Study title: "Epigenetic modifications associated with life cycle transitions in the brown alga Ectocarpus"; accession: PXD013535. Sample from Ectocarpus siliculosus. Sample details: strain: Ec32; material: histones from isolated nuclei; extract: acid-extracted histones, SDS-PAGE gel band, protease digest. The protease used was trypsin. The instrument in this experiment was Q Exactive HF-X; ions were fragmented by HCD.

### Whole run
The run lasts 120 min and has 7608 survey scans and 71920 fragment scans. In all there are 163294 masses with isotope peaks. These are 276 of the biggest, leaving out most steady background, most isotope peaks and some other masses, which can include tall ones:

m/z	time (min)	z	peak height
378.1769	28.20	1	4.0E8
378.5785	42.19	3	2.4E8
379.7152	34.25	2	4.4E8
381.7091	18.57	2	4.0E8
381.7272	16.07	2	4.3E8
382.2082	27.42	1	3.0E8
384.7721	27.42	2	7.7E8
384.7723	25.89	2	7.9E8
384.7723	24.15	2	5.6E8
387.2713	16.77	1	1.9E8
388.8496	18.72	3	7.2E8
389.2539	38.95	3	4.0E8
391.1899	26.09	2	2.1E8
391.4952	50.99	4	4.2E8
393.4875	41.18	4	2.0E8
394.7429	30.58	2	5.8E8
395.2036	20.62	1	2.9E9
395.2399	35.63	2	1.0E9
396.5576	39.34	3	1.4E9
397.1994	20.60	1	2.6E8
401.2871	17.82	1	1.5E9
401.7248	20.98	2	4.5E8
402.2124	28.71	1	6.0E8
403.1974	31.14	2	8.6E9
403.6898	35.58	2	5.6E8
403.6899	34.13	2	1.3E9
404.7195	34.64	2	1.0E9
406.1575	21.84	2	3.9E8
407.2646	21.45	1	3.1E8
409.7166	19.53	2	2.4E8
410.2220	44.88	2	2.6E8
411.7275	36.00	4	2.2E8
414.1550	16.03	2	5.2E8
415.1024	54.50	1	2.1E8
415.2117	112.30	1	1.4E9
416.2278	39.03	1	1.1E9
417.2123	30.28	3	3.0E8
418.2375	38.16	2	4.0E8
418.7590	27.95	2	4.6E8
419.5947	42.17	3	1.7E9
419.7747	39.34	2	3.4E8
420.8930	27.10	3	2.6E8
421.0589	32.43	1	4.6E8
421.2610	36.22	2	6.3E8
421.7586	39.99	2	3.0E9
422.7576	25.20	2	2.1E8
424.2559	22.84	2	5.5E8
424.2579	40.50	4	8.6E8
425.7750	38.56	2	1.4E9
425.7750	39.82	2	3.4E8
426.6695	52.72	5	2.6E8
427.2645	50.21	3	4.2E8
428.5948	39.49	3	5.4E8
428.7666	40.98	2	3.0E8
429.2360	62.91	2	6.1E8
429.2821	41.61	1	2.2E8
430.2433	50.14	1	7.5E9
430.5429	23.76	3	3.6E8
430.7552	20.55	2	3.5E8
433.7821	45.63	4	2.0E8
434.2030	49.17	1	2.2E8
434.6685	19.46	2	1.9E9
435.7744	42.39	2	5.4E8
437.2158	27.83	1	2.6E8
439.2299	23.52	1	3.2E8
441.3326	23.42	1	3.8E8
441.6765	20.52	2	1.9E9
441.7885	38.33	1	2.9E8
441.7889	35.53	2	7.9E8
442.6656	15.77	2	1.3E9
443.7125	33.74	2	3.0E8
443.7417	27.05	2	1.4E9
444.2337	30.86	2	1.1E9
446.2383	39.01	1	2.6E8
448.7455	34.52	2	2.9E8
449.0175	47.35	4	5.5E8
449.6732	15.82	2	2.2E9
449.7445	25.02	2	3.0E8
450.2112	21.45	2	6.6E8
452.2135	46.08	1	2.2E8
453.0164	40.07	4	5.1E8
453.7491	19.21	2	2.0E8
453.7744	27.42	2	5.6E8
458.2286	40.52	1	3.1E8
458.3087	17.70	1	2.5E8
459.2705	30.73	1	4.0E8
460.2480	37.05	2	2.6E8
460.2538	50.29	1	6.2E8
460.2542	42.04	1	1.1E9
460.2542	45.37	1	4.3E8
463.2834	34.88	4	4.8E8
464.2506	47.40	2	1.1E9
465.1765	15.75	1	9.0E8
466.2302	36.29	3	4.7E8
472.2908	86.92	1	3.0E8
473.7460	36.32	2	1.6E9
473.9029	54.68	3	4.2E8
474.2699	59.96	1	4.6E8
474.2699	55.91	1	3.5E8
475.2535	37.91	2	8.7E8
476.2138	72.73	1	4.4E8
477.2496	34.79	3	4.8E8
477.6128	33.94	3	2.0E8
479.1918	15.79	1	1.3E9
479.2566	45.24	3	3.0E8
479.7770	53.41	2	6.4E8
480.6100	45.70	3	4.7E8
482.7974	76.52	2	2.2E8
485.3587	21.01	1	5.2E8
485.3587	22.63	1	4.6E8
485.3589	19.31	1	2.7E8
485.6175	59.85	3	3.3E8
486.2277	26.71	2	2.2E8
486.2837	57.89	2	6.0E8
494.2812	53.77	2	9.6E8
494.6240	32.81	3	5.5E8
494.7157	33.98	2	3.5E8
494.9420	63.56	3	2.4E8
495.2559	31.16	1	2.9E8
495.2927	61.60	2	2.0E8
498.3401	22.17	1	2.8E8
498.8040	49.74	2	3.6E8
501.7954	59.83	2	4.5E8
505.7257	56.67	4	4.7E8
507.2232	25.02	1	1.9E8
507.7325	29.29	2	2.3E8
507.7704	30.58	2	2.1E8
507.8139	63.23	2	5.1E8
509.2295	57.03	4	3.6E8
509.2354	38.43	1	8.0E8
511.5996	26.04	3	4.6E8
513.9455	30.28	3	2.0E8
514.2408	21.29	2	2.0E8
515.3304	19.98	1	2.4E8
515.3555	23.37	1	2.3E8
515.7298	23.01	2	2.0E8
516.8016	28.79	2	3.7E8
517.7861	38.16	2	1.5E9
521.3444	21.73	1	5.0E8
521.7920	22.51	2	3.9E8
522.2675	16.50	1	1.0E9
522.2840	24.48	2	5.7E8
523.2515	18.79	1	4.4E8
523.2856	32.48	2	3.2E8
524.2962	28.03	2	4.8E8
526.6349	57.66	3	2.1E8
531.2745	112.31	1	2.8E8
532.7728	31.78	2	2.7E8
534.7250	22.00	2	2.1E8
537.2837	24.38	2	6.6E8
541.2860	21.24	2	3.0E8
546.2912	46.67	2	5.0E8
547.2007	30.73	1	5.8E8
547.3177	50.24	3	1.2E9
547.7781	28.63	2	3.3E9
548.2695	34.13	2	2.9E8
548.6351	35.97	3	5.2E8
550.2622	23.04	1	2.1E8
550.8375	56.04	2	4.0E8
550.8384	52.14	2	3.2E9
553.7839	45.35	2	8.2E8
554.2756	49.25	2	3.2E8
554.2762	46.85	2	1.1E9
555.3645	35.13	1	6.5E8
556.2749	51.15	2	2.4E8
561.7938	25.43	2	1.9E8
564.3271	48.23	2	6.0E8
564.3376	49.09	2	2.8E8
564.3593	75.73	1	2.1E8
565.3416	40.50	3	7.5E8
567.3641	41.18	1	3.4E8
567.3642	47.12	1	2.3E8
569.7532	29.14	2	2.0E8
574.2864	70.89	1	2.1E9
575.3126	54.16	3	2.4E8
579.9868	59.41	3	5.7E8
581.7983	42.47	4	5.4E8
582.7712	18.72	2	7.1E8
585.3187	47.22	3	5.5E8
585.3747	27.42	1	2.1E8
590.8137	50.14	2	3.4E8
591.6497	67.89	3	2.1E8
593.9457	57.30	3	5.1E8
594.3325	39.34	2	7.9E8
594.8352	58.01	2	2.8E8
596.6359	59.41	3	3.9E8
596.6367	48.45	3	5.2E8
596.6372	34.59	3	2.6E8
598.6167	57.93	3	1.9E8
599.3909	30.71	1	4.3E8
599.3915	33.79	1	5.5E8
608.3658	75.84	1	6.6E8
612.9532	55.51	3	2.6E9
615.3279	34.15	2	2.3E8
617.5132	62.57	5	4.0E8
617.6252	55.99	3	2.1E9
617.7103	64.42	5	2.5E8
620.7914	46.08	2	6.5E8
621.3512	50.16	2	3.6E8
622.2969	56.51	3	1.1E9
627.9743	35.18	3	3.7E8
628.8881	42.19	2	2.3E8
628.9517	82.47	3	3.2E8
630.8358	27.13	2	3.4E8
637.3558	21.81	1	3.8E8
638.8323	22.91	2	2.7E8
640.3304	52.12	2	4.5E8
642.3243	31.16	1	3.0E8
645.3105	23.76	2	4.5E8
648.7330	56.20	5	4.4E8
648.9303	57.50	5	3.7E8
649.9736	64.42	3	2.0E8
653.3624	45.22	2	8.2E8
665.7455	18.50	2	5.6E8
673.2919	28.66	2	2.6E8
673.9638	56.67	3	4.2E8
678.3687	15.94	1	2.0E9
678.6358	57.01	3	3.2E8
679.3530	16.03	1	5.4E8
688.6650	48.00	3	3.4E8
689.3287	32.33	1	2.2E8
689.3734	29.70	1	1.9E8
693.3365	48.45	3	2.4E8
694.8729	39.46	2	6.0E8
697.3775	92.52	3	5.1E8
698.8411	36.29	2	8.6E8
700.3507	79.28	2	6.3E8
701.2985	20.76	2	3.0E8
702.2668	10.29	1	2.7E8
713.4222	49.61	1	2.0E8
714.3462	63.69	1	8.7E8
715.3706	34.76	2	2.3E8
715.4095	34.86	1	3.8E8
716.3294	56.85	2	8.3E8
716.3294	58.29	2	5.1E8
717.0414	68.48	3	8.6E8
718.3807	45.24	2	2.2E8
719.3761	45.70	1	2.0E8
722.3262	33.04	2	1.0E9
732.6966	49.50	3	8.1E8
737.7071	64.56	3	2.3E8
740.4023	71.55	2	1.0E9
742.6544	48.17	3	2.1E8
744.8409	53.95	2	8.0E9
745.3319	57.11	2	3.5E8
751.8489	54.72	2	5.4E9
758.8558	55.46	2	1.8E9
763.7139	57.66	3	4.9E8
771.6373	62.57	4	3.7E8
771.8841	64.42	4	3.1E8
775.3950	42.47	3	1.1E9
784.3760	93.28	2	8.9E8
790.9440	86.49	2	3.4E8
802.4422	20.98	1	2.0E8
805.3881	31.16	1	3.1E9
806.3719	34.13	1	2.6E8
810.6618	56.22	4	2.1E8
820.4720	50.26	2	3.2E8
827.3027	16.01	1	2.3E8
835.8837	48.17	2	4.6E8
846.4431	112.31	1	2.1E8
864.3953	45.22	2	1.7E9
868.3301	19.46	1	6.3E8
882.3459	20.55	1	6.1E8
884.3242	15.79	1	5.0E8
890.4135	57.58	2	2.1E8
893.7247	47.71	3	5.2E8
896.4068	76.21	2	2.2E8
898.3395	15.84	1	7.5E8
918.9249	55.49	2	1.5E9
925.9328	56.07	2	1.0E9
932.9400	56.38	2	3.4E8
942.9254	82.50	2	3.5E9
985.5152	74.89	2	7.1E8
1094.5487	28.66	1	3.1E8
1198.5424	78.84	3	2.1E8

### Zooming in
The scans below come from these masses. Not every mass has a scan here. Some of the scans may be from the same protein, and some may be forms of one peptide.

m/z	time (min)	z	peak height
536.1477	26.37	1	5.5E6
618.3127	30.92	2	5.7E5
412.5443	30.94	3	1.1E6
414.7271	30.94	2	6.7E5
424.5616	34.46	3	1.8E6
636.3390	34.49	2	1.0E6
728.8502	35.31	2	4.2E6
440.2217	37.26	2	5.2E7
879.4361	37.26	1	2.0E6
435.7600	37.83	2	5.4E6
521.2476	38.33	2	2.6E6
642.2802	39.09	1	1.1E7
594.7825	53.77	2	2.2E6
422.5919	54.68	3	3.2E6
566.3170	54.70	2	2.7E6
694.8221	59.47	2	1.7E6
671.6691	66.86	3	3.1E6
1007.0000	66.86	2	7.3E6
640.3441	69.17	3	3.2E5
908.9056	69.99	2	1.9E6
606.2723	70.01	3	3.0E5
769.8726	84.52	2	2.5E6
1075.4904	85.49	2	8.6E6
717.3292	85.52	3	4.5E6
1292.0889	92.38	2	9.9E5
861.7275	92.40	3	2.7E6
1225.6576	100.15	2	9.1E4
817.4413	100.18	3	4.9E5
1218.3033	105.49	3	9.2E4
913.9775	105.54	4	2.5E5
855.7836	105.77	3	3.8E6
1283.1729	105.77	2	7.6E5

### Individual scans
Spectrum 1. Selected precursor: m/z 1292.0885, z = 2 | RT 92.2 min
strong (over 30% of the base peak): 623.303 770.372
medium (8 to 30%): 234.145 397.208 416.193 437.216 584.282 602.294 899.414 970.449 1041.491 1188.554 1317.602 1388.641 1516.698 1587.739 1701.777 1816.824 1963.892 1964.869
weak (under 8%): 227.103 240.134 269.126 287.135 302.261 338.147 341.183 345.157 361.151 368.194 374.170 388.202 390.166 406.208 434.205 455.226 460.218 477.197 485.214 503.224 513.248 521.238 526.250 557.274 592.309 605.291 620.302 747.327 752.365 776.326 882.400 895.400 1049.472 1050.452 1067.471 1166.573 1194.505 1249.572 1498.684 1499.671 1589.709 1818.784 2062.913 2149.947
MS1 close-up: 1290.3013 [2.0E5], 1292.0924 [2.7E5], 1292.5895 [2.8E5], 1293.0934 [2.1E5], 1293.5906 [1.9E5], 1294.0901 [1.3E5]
Peak annotations: 227.103: int. PE, 234.145: y2, 269.126: b4-H2O, 287.135: b4, 374.170: int. EFP, 390.166: int. PEY, 397.208: y3, 406.208: a5, 416.193: b5-H2O, 434.205: b5, 477.197: int. PEYS, 503.224: b6-H2O, 521.238: b6, 526.250: y4, 592.309: a7, 602.294: b7-H2O, 605.291: y5-H2O, 620.302: b7, 623.303: y5, 752.365: y6-H2O, 770.372: y6, 882.400: b9, 899.414: y7, 970.449: y8, 1041.491: y9, 1049.472: b11-H2O, 1050.452: b11-NH3, 1067.471: b11, 1188.554: y10, 1317.602: y11, 1388.641: y12, 1498.684: y13-H2O, 1499.671: y13-NH3, 1516.698: y13, 1587.739: y14, 1701.777: y15, 1816.824: y16, 1963.892: y17, 2062.913: y18, 2149.947: y19
Proposed sequence: AAGSFSVFDNAQAEFAAEFPEYSK
Estimated confidence: 99%

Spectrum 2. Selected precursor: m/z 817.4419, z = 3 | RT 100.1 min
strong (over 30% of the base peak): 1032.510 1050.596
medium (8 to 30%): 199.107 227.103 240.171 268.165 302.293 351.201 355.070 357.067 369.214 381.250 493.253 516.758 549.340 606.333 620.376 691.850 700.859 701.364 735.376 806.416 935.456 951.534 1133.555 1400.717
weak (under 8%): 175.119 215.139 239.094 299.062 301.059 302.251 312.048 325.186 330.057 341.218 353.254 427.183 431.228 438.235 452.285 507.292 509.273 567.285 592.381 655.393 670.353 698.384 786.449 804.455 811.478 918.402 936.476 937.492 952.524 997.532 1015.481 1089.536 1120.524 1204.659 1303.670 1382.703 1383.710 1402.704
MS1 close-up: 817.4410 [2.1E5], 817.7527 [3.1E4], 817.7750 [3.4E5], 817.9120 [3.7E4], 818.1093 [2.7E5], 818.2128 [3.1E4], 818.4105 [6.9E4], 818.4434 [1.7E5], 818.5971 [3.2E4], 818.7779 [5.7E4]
Peak annotations: 175.119: y1, 199.107: int. TP, 215.139: int. LT, 227.103: int. PE, 268.165: int. PGL, 369.214: int. PGLT, 381.250: int. PGLI, 427.183: int. PEAE, 431.228: int. PSFV, 493.253: y4, 507.292: b6, 516.758: y9++, 549.340: int. PAPGLI, 567.285: y10++, 592.381: a7, 606.333: y5, 620.376: b7, 691.850: y13-H2O++, 700.859: y13++, 701.364: y13++ isotope, 735.376: y6, 786.449: b9-H2O, 804.455: b9, 806.416: y7, 935.456: y8, 951.534: b10, 1015.481: y9-NH3, 1032.510: y9, 1050.596: b11, 1133.555: y10, 1204.659: b13, 1303.670: y12, 1382.703: y13-H2O, 1383.710: y13-H2O isotope, 1400.717: y13
Proposed sequence: APAPGLIPSFVPGLTPEAEIFNGR
Estimated confidence: 99%

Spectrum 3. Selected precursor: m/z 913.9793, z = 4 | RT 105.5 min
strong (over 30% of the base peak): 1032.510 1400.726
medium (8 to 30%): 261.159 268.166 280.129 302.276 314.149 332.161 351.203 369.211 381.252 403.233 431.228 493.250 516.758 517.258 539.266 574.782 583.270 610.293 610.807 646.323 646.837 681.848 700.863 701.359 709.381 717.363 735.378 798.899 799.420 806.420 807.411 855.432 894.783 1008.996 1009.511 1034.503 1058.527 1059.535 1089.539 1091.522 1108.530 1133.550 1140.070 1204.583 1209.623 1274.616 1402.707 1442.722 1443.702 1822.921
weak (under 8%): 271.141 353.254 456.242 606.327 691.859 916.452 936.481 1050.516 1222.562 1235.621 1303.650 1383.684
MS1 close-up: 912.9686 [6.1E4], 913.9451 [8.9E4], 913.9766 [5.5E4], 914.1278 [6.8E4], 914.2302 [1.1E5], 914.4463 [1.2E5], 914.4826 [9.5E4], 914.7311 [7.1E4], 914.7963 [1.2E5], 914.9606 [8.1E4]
Relative to scan 2, the neutral mass is about 1202.58 Da heavier. Shared peaks include that scan's y6, y7, y9, y9++, y10, y12, y13 and y13++.
Peak annotations: 261.159: b2, 268.166: int. PGL, 314.149: int. PSF-H2O, 332.161: int. PSF, 369.211: int. PGLT, 431.228: int. PSFV, 493.250: y4, 516.758: y9++, 517.258: y9++ isotope, 606.327: y5, 691.859: y13-H2O++, 700.863: y13++, 701.359: y13++ isotope, 717.363: y6-H2O, 735.378: y6, 798.899: b16++, 806.420: y7, 855.432: b17++, 1032.510: y9, 1133.550: y10, 1274.616: b12, 1303.650: y12, 1383.684: y13-NH3, 1400.726: y13, 1402.707: y27-H2O++, 1442.722: b14
Proposed sequence: LFLDVDAGEKDAPAPGLIPSFVPGLTPEAEIFNGR
Estimated confidence: 90%

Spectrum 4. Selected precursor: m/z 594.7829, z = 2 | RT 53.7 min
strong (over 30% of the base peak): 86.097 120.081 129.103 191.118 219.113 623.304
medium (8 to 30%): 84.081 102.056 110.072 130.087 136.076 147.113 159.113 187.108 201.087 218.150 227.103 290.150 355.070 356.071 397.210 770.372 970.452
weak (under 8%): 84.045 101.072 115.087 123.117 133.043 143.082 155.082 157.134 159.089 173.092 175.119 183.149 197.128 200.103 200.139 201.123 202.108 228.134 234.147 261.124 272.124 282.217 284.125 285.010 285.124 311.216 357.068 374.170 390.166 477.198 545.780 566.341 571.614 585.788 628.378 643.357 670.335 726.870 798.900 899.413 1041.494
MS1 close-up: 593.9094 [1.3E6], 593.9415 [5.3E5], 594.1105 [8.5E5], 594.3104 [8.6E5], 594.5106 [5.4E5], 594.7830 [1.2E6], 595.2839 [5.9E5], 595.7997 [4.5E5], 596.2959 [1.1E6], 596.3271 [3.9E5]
Relative to scan 1, the neutral mass is about 1394.61 Da lighter. The peaks in common include that scan's y2, y3, y5, y6, y7, y8 and y9.
Peak annotations: 84.045: imm E-H2O, 84.081: imm K-NH3, 102.056: imm E, 115.087: int. AA-CO, 120.081: imm F, 129.103: y1-H2O, 130.087: y1-NH3, 136.076: imm Y, 143.082: int. AA, 147.113: y1, 173.092: int. AE-CO, 191.118: a2, 201.087: int. AE, 219.113: b2, 227.103: int. PE, 234.147: y2, 272.124: int. AAE, 290.150: b3, 374.170: int. EFP, 390.166: int. PEY, 397.210: y3, 477.198: int. PEYS, 623.304: y5, 770.372: y6, 899.413: y7, 970.452: y8, 1041.494: y9
Proposed sequence: FAAEFPEYSK
Estimated confidence: 99%

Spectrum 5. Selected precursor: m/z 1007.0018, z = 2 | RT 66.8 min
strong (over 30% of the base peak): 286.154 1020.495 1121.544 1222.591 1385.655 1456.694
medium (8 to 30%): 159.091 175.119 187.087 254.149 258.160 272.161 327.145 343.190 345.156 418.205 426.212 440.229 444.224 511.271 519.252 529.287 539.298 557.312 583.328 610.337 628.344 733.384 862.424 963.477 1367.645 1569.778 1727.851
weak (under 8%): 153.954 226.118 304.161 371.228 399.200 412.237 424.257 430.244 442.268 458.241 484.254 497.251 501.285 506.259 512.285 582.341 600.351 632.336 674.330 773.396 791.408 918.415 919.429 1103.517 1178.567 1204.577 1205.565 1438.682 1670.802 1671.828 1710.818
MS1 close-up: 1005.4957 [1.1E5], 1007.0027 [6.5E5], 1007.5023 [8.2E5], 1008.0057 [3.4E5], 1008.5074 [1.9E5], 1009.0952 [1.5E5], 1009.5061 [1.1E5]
Peak annotations: 159.091: imm W, 175.119: y1, 254.149: int. GTL-H2O, 258.160: a2, 272.161: int. GTL, 286.154: b2, 304.161: y2, 327.145: int. WGT-H2O, 345.156: int. WGT, 418.205: y3, 426.212: b4-H2O, 444.224: b4, 458.241: int. WGTL, 519.252: y4, 539.298: b5-H2O, 557.312: b5, 600.351: a6, 610.337: b6-H2O, 628.344: b6, 632.336: y5, 733.384: y6, 773.396: b7-H2O, 791.408: b7, 862.424: y7, 963.477: y8, 1020.495: y9, 1121.544: y10, 1204.577: y11-H2O, 1205.565: y11-NH3, 1222.591: y11, 1367.645: y12-H2O, 1385.655: y12, 1438.682: y13-H2O, 1456.694: y13, 1569.778: y14, 1710.818: y16-NH3, 1727.851: y16
Proposed sequence: VWGTLAYTTGTETITNER
Estimated confidence: 99%

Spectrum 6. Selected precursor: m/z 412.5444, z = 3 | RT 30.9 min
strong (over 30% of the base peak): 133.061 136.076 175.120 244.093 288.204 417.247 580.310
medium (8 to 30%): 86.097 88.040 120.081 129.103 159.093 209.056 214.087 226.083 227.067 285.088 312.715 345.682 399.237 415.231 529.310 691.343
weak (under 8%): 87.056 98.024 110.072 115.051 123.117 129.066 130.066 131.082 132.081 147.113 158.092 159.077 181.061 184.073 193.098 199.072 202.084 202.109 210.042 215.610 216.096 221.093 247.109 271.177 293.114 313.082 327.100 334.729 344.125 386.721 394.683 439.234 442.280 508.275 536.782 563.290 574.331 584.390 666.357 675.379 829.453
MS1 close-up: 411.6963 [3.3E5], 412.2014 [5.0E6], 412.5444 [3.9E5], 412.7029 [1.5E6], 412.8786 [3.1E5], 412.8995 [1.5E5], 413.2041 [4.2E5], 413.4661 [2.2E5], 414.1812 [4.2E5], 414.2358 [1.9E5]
Peak annotations: 136.076: imm Y, 158.092: y1-NH3, 159.093: imm W, 175.120: y1, 193.098: a2, 221.093: b2, 386.721: y7++, 415.231: y8++, 508.275: y9++, 536.782: y10++, 574.331: y5, 675.379: y6, 829.453: y8
Proposed sequence: YGWGPTAKAER
Estimated confidence: 99%

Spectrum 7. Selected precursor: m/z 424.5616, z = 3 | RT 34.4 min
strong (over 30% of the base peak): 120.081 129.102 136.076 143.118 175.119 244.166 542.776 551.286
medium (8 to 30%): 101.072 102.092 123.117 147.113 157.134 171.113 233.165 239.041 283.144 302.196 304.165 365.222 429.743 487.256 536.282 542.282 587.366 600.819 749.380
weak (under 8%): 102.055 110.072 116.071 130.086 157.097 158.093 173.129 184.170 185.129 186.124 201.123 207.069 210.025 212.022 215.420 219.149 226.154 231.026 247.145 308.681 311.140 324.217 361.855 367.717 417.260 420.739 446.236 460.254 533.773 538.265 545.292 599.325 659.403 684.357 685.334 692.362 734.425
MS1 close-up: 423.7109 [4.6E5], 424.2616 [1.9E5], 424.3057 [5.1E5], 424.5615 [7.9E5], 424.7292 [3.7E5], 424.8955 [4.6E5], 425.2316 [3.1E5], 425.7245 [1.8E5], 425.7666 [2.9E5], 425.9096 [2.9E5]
Peak annotations: 101.072: imm Q, 102.055: imm E, 129.102: int. GV-CO, 143.118: a2, 157.097: int. GV, 158.093: y1-NH3, 171.113: b2, 175.119: y1, 304.165: y2, 308.681: y5++, 365.222: y6++, 420.739: y7-H2O++, 429.743: y7++, 460.254: y4, 487.256: y8++, 542.282: y9-H2O++, 542.776: y9-NH3++, 551.286: y9++, 599.325: y5-NH3, 600.819: y10++
Proposed sequence: AVQDEIRGVER
Estimated confidence: 99%

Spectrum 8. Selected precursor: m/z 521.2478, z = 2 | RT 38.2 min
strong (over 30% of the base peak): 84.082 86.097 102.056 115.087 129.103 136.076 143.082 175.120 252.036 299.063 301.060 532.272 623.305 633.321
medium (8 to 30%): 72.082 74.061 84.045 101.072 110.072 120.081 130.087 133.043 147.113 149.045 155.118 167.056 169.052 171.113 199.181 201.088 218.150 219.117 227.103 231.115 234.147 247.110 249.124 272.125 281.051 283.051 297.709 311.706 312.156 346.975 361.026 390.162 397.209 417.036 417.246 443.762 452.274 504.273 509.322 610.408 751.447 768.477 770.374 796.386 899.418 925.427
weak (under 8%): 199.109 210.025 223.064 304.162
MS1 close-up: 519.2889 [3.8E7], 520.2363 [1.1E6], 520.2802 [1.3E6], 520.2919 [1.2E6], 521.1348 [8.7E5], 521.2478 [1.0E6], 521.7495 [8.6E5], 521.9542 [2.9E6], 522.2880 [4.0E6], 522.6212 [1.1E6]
Compared with scan 4, this peptide measures about 147.07 Da lighter. Shared peaks include scan 4's y1, y2, y3, y5, y6 and y7. Shifted by that mass: scan 4's b3 to 143.082 (b2 here).
Peak annotations: 84.045: imm E-H2O, 84.082: imm K-NH3, 102.056: imm E, 115.087: a2, 120.081: imm F, 129.103: y1-H2O, 130.087: y1-NH3, 136.076: imm Y, 143.082: b2, 147.113: y1, 234.147: y2, 272.125: b3, 312.156: y5++, 397.209: y3, 623.305: y5, 770.374: y6, 899.418: y7
Proposed sequence: AAEFPEYSK
Estimated confidence: 99%

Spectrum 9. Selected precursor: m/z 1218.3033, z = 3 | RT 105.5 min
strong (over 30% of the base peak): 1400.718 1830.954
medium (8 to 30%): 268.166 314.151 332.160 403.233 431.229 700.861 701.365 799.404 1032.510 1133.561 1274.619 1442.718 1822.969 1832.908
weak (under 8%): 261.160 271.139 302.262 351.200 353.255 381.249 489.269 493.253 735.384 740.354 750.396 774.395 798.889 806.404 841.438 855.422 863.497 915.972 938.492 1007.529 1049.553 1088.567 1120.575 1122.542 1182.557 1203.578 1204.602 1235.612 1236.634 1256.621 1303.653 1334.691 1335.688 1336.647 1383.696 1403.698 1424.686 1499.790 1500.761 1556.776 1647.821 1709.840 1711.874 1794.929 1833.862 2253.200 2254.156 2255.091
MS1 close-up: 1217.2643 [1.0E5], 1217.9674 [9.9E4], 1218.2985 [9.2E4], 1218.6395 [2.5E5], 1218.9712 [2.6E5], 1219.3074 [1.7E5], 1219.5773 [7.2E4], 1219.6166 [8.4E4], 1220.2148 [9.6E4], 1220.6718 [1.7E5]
Same neutral mass as scan 3, at another charge and at about the same time. Recurring here: that scan's y4, y6, y7, y9, y10, y12, y13 and y13++.
Peak annotations: 261.160: b2, 268.166: int. PGL, 314.151: int. PSF-H2O, 332.160: int. PSF, 381.249: int. PGLI, 431.229: int. PSFV, 489.269: b4, 493.253: y4, 700.861: y13++, 701.365: y13++ isotope, 735.384: y6, 750.396: y14++, 774.395: b7, 798.889: b16++, 806.404: y7, 915.972: y17++, 1032.510: y9, 1088.567: b10, 1133.561: y10, 1203.578: b11, 1256.621: b12-H2O, 1274.619: b12, 1303.653: y12, 1383.696: y13-NH3, 1400.718: y13, 1424.686: b14-H2O, 1442.718: b14, 1499.790: y14, 1822.969: b18, 1830.954: y17, 2253.200: b22
Proposed sequence: LFLDVDAGEKDAPAPGLIPSFVPGLTPEAEIFNGR
Estimated confidence: 99%

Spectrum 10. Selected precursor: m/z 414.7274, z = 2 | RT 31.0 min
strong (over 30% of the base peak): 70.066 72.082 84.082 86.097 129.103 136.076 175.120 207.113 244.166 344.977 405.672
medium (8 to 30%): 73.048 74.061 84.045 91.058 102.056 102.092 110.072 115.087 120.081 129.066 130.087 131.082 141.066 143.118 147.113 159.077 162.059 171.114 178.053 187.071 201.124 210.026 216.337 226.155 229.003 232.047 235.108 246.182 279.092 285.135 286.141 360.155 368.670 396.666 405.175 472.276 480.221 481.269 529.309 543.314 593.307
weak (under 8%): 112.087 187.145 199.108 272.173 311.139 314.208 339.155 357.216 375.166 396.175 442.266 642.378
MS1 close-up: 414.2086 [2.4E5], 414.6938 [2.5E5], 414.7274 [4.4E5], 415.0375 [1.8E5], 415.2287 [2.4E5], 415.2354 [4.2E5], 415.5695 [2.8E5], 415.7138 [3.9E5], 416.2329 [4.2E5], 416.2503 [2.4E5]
Peak annotations: 70.066: imm P, 72.082: imm V, 84.082: imm K-NH3, 86.097: imm L/I, 129.103: y1-H2O, 130.087: y1-NH3, 147.113: y1, 159.077: a2, 187.071: b2, 226.155: y2-H2O, 244.166: y2, 286.141: b3, 472.276: y4, 543.314: y5, 642.378: y6
Proposed sequence: ADVALDPK
Estimated confidence: 98%

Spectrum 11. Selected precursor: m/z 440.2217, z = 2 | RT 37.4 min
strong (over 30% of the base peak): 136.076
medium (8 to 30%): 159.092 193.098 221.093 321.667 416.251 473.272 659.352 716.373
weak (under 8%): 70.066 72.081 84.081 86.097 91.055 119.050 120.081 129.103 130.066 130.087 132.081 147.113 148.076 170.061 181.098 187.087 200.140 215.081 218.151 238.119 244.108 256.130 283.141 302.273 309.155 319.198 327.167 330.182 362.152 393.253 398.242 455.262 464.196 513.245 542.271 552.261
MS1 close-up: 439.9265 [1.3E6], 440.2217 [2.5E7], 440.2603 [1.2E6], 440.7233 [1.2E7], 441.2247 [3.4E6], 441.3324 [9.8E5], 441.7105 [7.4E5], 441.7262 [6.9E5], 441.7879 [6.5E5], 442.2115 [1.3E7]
Relative to scan 6, this peptide measures about 356.18 Da lighter. The peaks in common include scan 6's b2. Shifted by that mass, divided by the ion's charge: that scan's y5 to 218.151 (y2 here), y6 to 319.198 (y3 here), y8 to 473.272 (y5 here), y9++ to 330.182 (y6++ here).
Peak annotations: 70.066: imm P, 84.081: imm K-NH3, 129.103: y1-H2O, 130.087: y1-NH3, 136.076: imm Y, 147.113: y1, 159.092: imm W, 193.098: a2, 200.140: y2-H2O, 218.151: y2, 221.093: b2, 238.119: int. GPT-H2O, 244.108: int. GW, 256.130: int. GPT, 319.198: y3, 321.667: y6-NH3++, 327.167: int. GPTA, 330.182: y6++, 398.242: y4-H2O, 416.251: y4, 455.262: y5-H2O, 464.196: b4, 473.272: y5, 659.352: y6, 716.373: y7
Proposed sequence: YGWGPTAK
Estimated confidence: 99%

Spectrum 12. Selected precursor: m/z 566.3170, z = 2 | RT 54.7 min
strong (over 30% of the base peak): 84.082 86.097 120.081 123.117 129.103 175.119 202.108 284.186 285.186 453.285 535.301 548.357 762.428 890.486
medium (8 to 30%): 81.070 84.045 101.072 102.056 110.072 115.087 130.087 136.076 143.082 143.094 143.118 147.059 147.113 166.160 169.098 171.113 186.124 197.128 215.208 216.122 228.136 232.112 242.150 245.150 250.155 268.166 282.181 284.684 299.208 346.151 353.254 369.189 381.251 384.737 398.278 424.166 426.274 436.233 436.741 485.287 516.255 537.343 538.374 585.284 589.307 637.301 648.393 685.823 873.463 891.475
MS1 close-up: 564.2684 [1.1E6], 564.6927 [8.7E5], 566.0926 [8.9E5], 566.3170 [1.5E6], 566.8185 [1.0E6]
Peak annotations: 84.045: imm Q-NH3, 86.097: imm L/I, 101.072: imm Q, 115.087: a2, 120.081: imm F, 143.082: b2, 175.119: y1, 242.150: b3, 436.233: y3, 535.301: y4, 762.428: y6, 873.463: y7-NH3, 890.486: y7
Proposed sequence: AAVQNLVNFR
Estimated confidence: 99%

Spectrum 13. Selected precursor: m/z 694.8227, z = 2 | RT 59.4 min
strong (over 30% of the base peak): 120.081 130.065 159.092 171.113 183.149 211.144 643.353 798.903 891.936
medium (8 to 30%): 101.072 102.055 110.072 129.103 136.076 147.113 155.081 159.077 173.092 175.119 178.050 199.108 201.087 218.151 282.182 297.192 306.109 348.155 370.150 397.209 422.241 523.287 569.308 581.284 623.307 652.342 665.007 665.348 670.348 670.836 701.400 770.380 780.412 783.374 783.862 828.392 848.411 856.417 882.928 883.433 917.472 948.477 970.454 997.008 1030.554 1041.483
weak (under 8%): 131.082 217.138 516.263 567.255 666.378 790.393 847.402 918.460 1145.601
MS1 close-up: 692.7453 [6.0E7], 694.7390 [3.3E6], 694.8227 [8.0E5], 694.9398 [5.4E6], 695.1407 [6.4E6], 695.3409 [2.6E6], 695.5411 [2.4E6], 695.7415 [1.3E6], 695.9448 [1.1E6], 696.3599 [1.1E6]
Against scan 4, the neutral mass is about 200.08 Da heavier. Recurring here: scan 4's y1, y3, y5, y6, y8 and y9.
Peak annotations: 102.055: imm E, 120.081: imm F, 129.103: y1-H2O, 136.076: imm Y, 147.113: y1, 173.092: a2, 201.087: b2, 348.155: b3, 397.209: y3, 623.307: y5, 770.380: y6, 970.454: y8, 1041.483: y9
Proposed sequence: AEFAAEFPEYSK
Estimated confidence: 90%

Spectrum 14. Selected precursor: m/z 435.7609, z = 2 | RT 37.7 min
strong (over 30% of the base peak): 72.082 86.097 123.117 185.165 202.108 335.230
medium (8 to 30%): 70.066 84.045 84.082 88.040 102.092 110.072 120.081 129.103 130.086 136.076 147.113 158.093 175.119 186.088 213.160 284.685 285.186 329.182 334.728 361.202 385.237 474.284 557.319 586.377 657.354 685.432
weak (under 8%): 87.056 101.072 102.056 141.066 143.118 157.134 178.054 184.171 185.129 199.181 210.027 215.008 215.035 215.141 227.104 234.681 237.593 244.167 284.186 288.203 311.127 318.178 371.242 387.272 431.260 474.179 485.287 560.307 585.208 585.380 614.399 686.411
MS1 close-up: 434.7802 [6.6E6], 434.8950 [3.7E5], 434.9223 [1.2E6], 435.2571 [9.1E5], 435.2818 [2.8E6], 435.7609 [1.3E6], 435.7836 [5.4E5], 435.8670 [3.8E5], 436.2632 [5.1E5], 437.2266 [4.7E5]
Peak annotations: 72.082: imm V, 86.097: imm L/I, 87.056: a1, 158.093: a2, 175.119: y1, 186.088: b2, 288.203: y2, 387.272: y3, 614.399: y5, 685.432: y6
Proposed sequence: NAANIVLR
Estimated confidence: 85%

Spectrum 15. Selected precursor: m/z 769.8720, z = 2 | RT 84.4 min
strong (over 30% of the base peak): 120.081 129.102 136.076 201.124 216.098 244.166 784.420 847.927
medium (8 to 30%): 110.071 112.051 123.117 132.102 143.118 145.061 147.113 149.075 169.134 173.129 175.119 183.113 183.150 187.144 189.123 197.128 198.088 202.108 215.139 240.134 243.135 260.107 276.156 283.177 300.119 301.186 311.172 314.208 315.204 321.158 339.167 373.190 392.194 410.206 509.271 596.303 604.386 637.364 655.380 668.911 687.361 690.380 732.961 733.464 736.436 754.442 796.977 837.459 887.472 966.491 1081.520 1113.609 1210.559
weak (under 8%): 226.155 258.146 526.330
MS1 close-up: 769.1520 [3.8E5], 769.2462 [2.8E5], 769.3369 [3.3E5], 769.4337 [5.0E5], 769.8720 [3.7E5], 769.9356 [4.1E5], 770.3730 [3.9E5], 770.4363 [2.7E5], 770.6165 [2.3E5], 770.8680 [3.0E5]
Peak annotations: 120.081: imm F, 129.102: y1-H2O, 147.113: y1, 198.088: b3-H2O, 216.098: b3, 226.155: y2-H2O, 240.134: int. GSL-H2O, 244.166: y2, 258.146: int. GSL, 311.172: b4-H2O, 315.204: y3, 690.380: y6, 837.459: y7, 966.491: y8, 1081.520: y9, 1210.559: y10
Proposed sequence: AGSLEDEFDFLAPK
Estimated confidence: 99%
Likely also present: TVLLGGGGVPPGSAVSGL (2+), giving 132.102: y1, 189.123: y2, 201.124: b2, 276.156: y3, 314.208: b3, 655.380: b8, 754.442: b9, 784.420: y9

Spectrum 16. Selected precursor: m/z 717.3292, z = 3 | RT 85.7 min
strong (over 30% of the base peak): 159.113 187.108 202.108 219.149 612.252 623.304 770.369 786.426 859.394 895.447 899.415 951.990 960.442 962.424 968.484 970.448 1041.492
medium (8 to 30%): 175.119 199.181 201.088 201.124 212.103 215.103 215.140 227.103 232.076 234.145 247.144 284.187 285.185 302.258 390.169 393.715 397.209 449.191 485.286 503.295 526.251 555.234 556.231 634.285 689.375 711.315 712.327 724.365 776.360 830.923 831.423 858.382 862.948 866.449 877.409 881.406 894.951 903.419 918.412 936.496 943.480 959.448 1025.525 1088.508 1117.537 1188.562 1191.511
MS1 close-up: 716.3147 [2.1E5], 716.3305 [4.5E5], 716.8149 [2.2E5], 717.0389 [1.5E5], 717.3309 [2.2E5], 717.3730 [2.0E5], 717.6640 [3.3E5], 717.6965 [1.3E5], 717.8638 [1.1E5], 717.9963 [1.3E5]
Compared with scan 1, this peptide measures about 433.20 Da lighter. Recurring here: that scan's y3, y4, y5, y6, y7, y8, y9 and y10. Moved by the same mass: scan 1's b7 to 187.108 (b2 here), b11 to 634.285 (b6 here).
Peak annotations: 159.113: a2, 187.108: b2, 234.145: y2, 390.169: int. PEY, 397.209: y3, 526.251: y4, 623.304: y5, 634.285: b6, 770.369: y6, 881.406: y7-H2O, 899.415: y7, 962.424: b9, 970.448: y8, 1041.492: y9, 1188.562: y10
Proposed sequence: SVFDNAQAEFAAEFPEYSK
Estimated confidence: 99%

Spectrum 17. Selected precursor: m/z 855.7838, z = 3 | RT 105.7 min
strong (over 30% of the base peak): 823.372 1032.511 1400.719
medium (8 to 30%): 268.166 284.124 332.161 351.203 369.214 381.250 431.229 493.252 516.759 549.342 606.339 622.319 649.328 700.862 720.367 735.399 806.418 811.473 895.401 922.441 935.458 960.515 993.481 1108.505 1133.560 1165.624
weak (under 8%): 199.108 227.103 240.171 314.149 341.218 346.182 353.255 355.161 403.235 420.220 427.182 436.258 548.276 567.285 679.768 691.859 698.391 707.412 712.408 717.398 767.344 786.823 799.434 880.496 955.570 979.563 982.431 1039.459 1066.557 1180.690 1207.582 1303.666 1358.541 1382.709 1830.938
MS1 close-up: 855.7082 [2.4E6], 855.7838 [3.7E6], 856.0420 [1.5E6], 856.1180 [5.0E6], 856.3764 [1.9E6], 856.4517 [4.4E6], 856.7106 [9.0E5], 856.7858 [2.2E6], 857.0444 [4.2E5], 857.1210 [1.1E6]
Compared with scan 2, the neutral mass is about 115.03 Da heavier. The peaks in common include that scan's y8, y9, y9++, y10, y10++, y12, y13 and y13++. Shifted by that mass: that scan's b6 to 622.319 (b7 here), b7 to 735.399 (b8 here), b10 to 1066.557 (b11 here), b11 to 1165.624 (b12 here).
Peak annotations: 199.108: int. TP, 227.103: int. PE, 268.166: int. PGL, 284.124: b3, 314.149: int. PSF-H2O, 332.161: int. PSF, 346.182: y3, 355.161: b4, 369.214: int. PGLT, 381.250: int. PGLI, 427.182: int. PEAE, 431.229: int. PSFV, 436.258: int. PAPGL, 493.252: y4, 516.759: y9++, 549.342: int. PAPGLI, 567.285: y10++, 606.339: y5, 622.319: b7, 691.859: y13-H2O++, 700.862: y13++, 707.412: a8, 717.398: b8-H2O, 735.399: b8, 806.418: y7, 935.458: y8, 1032.511: y9, 1066.557: b11, 1133.560: y10, 1165.624: b12, 1303.666: y12, 1382.709: y13-H2O, 1400.719: y13
Proposed sequence: DAPAPGLIPSFVPGLTPEAEIFNGR
Estimated confidence: 99%

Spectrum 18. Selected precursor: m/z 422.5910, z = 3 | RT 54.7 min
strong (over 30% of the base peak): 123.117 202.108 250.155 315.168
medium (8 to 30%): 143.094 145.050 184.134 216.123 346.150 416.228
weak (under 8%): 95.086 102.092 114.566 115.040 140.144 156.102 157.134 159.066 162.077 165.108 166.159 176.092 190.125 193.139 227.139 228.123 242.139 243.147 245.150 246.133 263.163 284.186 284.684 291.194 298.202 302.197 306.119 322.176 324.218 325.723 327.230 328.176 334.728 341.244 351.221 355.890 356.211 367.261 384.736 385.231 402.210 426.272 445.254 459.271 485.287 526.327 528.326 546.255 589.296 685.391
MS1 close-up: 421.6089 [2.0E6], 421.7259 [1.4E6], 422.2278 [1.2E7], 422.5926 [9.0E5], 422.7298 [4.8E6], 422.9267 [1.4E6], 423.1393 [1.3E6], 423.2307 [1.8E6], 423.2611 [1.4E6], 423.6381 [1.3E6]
Peak annotations: none
Proposed sequence: unidentified

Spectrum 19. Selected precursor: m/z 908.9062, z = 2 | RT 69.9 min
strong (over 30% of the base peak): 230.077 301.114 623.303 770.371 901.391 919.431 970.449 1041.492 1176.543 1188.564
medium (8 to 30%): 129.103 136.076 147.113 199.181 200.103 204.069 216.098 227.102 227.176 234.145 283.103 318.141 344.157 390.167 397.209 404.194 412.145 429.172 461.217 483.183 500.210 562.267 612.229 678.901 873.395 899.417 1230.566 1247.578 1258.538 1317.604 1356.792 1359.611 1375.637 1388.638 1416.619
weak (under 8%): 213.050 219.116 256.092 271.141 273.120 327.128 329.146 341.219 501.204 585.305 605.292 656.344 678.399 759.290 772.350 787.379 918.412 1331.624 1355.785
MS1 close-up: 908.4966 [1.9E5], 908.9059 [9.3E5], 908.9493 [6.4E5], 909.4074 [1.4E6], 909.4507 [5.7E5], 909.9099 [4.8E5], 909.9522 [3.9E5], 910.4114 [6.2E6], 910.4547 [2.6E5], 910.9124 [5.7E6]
Relative to scan 16, this peptide measures about 333.17 Da lighter. The peaks in common include scan 16's y2, y3, y5, y6, y7, y8, y9 and y10. Shifted by that mass: scan 16's b6 to 301.114 (b3 here).
Peak annotations: 129.103: y1-H2O, 136.076: imm Y, 147.113: y1, 200.103: int. AQ, 213.050: b2-NH3, 227.102: int. PE, 230.077: b2, 234.145: y2, 271.141: int. AQA, 273.120: a3, 283.103: b3-H2O, 301.114: b3, 329.146: int. QAE, 390.167: int. PEY, 397.209: y3, 412.145: b4-NH3, 429.172: b4, 483.183: b5-NH3, 500.210: b5, 605.292: y5-H2O, 612.229: b6-NH3, 623.303: y5, 759.290: b7-NH3, 770.371: y6, 899.417: y7, 970.449: y8, 1041.492: y9, 1188.564: y10, 1317.604: y11, 1388.638: y12
Proposed sequence: DNAQAEFAAEFPEYSK
Estimated confidence: 99%

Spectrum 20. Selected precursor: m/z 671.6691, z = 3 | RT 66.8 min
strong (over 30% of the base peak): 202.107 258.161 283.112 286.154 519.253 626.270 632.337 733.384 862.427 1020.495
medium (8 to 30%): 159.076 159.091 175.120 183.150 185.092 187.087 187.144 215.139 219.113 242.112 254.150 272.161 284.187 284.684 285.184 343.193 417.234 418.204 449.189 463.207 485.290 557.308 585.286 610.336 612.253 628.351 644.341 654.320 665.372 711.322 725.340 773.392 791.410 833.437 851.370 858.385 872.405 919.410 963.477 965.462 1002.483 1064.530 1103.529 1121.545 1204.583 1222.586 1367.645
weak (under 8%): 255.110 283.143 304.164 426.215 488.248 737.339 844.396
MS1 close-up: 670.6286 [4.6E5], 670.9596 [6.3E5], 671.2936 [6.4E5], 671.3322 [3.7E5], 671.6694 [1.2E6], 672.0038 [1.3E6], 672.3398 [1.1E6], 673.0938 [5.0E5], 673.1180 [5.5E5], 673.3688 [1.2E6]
The same neutral mass as scan 5, in a different charge state and at about the same time. Recurring here: scan 5's y4, y5, y6, y7, y8, y9, y10 and y11.
Peak annotations: 159.076: int. GT, 159.091: imm W, 175.120: y1, 187.144: int. TL-CO, 215.139: int. TL, 254.150: int. GTL-H2O, 258.161: a2, 272.161: int. GTL, 286.154: b2, 304.164: y2, 418.204: y3, 426.215: b4-H2O, 519.253: y4, 557.308: b5, 610.336: b6-H2O, 628.351: b6, 632.337: y5, 733.384: y6, 773.392: b7-H2O, 791.410: b7, 862.427: y7, 963.477: y8, 1002.483: y9-H2O, 1020.495: y9, 1103.529: y10-H2O, 1121.545: y10, 1204.583: y11-H2O, 1222.586: y11, 1367.645: y12-H2O
Proposed sequence: VWGTLAYTTGTETITNER
Estimated confidence: 99%

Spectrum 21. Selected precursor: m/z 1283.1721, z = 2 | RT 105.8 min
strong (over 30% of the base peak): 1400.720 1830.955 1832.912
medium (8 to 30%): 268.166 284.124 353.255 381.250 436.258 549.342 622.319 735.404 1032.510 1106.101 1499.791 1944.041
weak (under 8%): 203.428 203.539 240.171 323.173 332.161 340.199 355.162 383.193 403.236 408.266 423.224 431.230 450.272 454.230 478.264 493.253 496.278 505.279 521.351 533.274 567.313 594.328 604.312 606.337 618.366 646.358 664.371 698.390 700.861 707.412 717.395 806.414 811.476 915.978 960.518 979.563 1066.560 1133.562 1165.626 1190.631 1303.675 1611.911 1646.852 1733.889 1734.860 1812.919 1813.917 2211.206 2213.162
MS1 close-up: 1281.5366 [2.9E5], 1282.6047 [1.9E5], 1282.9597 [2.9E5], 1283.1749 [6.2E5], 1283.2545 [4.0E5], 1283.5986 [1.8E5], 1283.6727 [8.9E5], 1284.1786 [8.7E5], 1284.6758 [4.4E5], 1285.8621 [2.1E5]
The same neutral mass as scan 17, in a different charge state and at about the same time. Recurring here: scan 17's y4, y5, y7, y9, y10, y12, y13 and y13++.
Peak annotations: 268.166: int. PGL, 284.124: b3, 323.173: int. PAPG, 332.161: int. PSF, 355.162: b4, 381.250: int. PGLI, 431.230: int. PSFV, 436.258: int. PAPGL, 493.253: y4, 549.342: int. PAPGLI, 594.328: a7, 604.312: b7-H2O, 606.337: y5, 622.319: b7, 700.861: y13++, 707.412: a8, 717.395: b8-H2O, 735.404: b8, 806.414: y7, 915.978: y17++, 1032.510: y9, 1066.560: b11, 1106.101: y21++, 1133.562: y10, 1165.626: b12, 1303.675: y12, 1400.720: y13, 1499.791: y14, 1646.852: y15, 1733.889: y16, 1813.917: y17-NH3, 1830.955: b19, 1944.041: y18, 2211.206: y21
Proposed sequence: DAPAPGLIPSFVPGLTPEAEIFNGR
Estimated confidence: 99%

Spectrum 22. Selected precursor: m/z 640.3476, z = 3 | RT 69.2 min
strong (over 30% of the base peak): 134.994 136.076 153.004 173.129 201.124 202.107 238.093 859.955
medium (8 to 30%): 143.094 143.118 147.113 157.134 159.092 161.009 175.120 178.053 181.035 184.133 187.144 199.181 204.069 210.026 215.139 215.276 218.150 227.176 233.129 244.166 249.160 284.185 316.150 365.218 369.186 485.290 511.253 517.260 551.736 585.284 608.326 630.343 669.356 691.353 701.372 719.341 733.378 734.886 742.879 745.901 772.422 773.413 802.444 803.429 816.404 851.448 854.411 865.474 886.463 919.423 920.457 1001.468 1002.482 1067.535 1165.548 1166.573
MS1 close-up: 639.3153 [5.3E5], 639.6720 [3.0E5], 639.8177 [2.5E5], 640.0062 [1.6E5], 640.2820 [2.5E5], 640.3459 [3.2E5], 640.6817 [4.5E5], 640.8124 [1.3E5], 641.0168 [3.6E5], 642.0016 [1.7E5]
Peak annotations: 147.113: y1, 173.129: a2, 201.124: b2, 218.150: y2, 316.150: b3, 365.218: y3, 745.901: y12++, 802.444: y13++, 851.448: b14++, 859.955: y14++
Proposed sequence: SLDIEQIRNLEKDFAK
Estimated confidence: 80%

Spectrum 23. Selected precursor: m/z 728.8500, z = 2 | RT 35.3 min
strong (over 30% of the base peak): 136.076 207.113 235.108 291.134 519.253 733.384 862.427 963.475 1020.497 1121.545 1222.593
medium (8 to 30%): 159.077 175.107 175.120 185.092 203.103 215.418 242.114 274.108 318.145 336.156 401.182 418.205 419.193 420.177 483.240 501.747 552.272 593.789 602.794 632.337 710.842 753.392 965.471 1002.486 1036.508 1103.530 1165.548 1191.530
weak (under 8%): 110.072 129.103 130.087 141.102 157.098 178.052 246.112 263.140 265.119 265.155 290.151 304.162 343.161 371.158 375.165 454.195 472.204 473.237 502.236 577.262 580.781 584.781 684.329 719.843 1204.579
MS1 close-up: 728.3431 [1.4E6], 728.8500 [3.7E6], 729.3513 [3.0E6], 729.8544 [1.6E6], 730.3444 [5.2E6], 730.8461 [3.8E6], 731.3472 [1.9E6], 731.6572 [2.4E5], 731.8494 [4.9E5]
Compared with scan 20, the neutral mass is about 556.30 Da lighter. Shared peaks include that scan's y4, y5, y6, y7, y8, y9, y10 and y11. Shifted by that mass: that scan's b7 to 235.108 (b2 here).
Peak annotations: 136.076: imm Y, 159.077: int. TG, 175.107: int. TT-CO, 175.120: y1, 185.092: int. TT-H2O, 203.103: int. TT, 207.113: a2, 235.108: b2, 265.119: int. YT, 304.162: y2, 318.145: b3-H2O, 336.156: b3, 401.182: y3-NH3, 418.205: y3, 419.193: b4-H2O, 473.237: y8-H2O++, 501.747: y9-H2O++, 502.236: y9-NH3++, 519.253: y4, 552.272: y10-H2O++, 577.262: b6-H2O, 602.794: y11-H2O++, 632.337: y5, 684.329: y12-H2O++, 719.843: parent-H2O++, 733.384: y6, 862.427: y7, 963.475: y8, 1002.486: y9-H2O, 1020.497: y9, 1103.530: y10-H2O, 1121.545: y10, 1204.579: y11-H2O, 1222.593: y11
Proposed sequence: AYTTGTETITNER
Estimated confidence: 99%

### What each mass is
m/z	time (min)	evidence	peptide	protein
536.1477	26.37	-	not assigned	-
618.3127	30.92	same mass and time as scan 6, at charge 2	YGWGPTAKAER	CAB/ELIP/HLIP superfamily of protein (D7FTS3)
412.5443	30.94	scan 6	YGWGPTAKAER	CAB/ELIP/HLIP superfamily of protein (D7FTS3)
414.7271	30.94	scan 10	ADVALDPK	CAB/ELIP/HLIP superfamily of protein (D7FTS3)
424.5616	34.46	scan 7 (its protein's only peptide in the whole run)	AVQDEIRGVER	Uncharacterized protein (D7FM56) (rests on one peptide)
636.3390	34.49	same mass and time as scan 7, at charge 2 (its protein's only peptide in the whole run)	AVQDEIRGVER	Uncharacterized protein (D7FM56) (rests on one peptide)
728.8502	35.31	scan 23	AYTTGTETITNER	CAB/ELIP/HLIP superfamily of protein (D7FTS3)
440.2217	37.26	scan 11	YGWGPTAK	CAB/ELIP/HLIP superfamily of protein (D7FTS3)
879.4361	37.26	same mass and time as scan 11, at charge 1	YGWGPTAK	CAB/ELIP/HLIP superfamily of protein (D7FTS3)
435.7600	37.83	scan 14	NAANIVLR	CDPK1
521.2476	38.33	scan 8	AAEFPEYSK	CAB/ELIP/HLIP superfamily of protein (D7FTS3)
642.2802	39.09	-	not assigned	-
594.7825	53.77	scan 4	FAAEFPEYSK	CAB/ELIP/HLIP superfamily of protein (D7FTS3)
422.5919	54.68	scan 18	not assigned	-
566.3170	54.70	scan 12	AAVQNLVNFR	CDPK1
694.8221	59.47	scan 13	AEFAAEFPEYSK	CAB/ELIP/HLIP superfamily of protein (D7FTS3)
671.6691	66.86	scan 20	VWGTLAYTTGTETITNER	CAB/ELIP/HLIP superfamily of protein (D7FTS3)
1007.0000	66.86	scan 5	VWGTLAYTTGTETITNER	CAB/ELIP/HLIP superfamily of protein (D7FTS3)
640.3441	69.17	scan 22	SLDIEQIRNLEKDFAK (uncertain)	CDPK1, if the peptide is right
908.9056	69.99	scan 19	DNAQAEFAAEFPEYSK	CAB/ELIP/HLIP superfamily of protein (D7FTS3)
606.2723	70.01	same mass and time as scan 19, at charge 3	DNAQAEFAAEFPEYSK	CAB/ELIP/HLIP superfamily of protein (D7FTS3)
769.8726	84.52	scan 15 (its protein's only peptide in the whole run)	AGSLEDEFDFLAPK	Calreticulin (D7FZD0) (rests on one peptide)
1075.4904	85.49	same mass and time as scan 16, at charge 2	SVFDNAQAEFAAEFPEYSK	CAB/ELIP/HLIP superfamily of protein (D7FTS3)
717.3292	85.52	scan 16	SVFDNAQAEFAAEFPEYSK	CAB/ELIP/HLIP superfamily of protein (D7FTS3)
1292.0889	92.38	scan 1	AAGSFSVFDNAQAEFAAEFPEYSK	CAB/ELIP/HLIP superfamily of protein (D7FTS3)
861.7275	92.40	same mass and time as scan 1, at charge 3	AAGSFSVFDNAQAEFAAEFPEYSK	CAB/ELIP/HLIP superfamily of protein (D7FTS3)
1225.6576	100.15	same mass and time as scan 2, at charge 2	APAPGLIPSFVPGLTPEAEIFNGR	CAB/ELIP/HLIP superfamily of protein (D7FTS3)
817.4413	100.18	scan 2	APAPGLIPSFVPGLTPEAEIFNGR	CAB/ELIP/HLIP superfamily of protein (D7FTS3)
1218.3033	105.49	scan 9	LFLDVDAGEKDAPAPGLIPSFVPGLTPEAEIFNGR	CAB/ELIP/HLIP superfamily of protein (D7FTS3)
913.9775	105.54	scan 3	LFLDVDAGEKDAPAPGLIPSFVPGLTPEAEIFNGR	CAB/ELIP/HLIP superfamily of protein (D7FTS3)
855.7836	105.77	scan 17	DAPAPGLIPSFVPGLTPEAEIFNGR	CAB/ELIP/HLIP superfamily of protein (D7FTS3)
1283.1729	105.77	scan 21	DAPAPGLIPSFVPGLTPEAEIFNGR	CAB/ELIP/HLIP superfamily of protein (D7FTS3)

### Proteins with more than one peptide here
- Scans 1, 2, 3, 4, 5, 6, 8, 9, 10, 11, 13, 16, 17, 19, 20, 21 and 23: 14 peptides of CAB/ELIP/HLIP superfamily of protein (Esi_0256_0036, D7FTS3). These scans cover residues 46-80, 108-133 and 161-195 of its 228 residues.
- Scans 12 and 14: 2 peptides of Calcium-dependent protein kinase 2 (PfCDPK2) (CDPK1, D8LG93). These scans cover residues 180-187 and 354-363 of its 715 residues. Scan 22 may belong here too.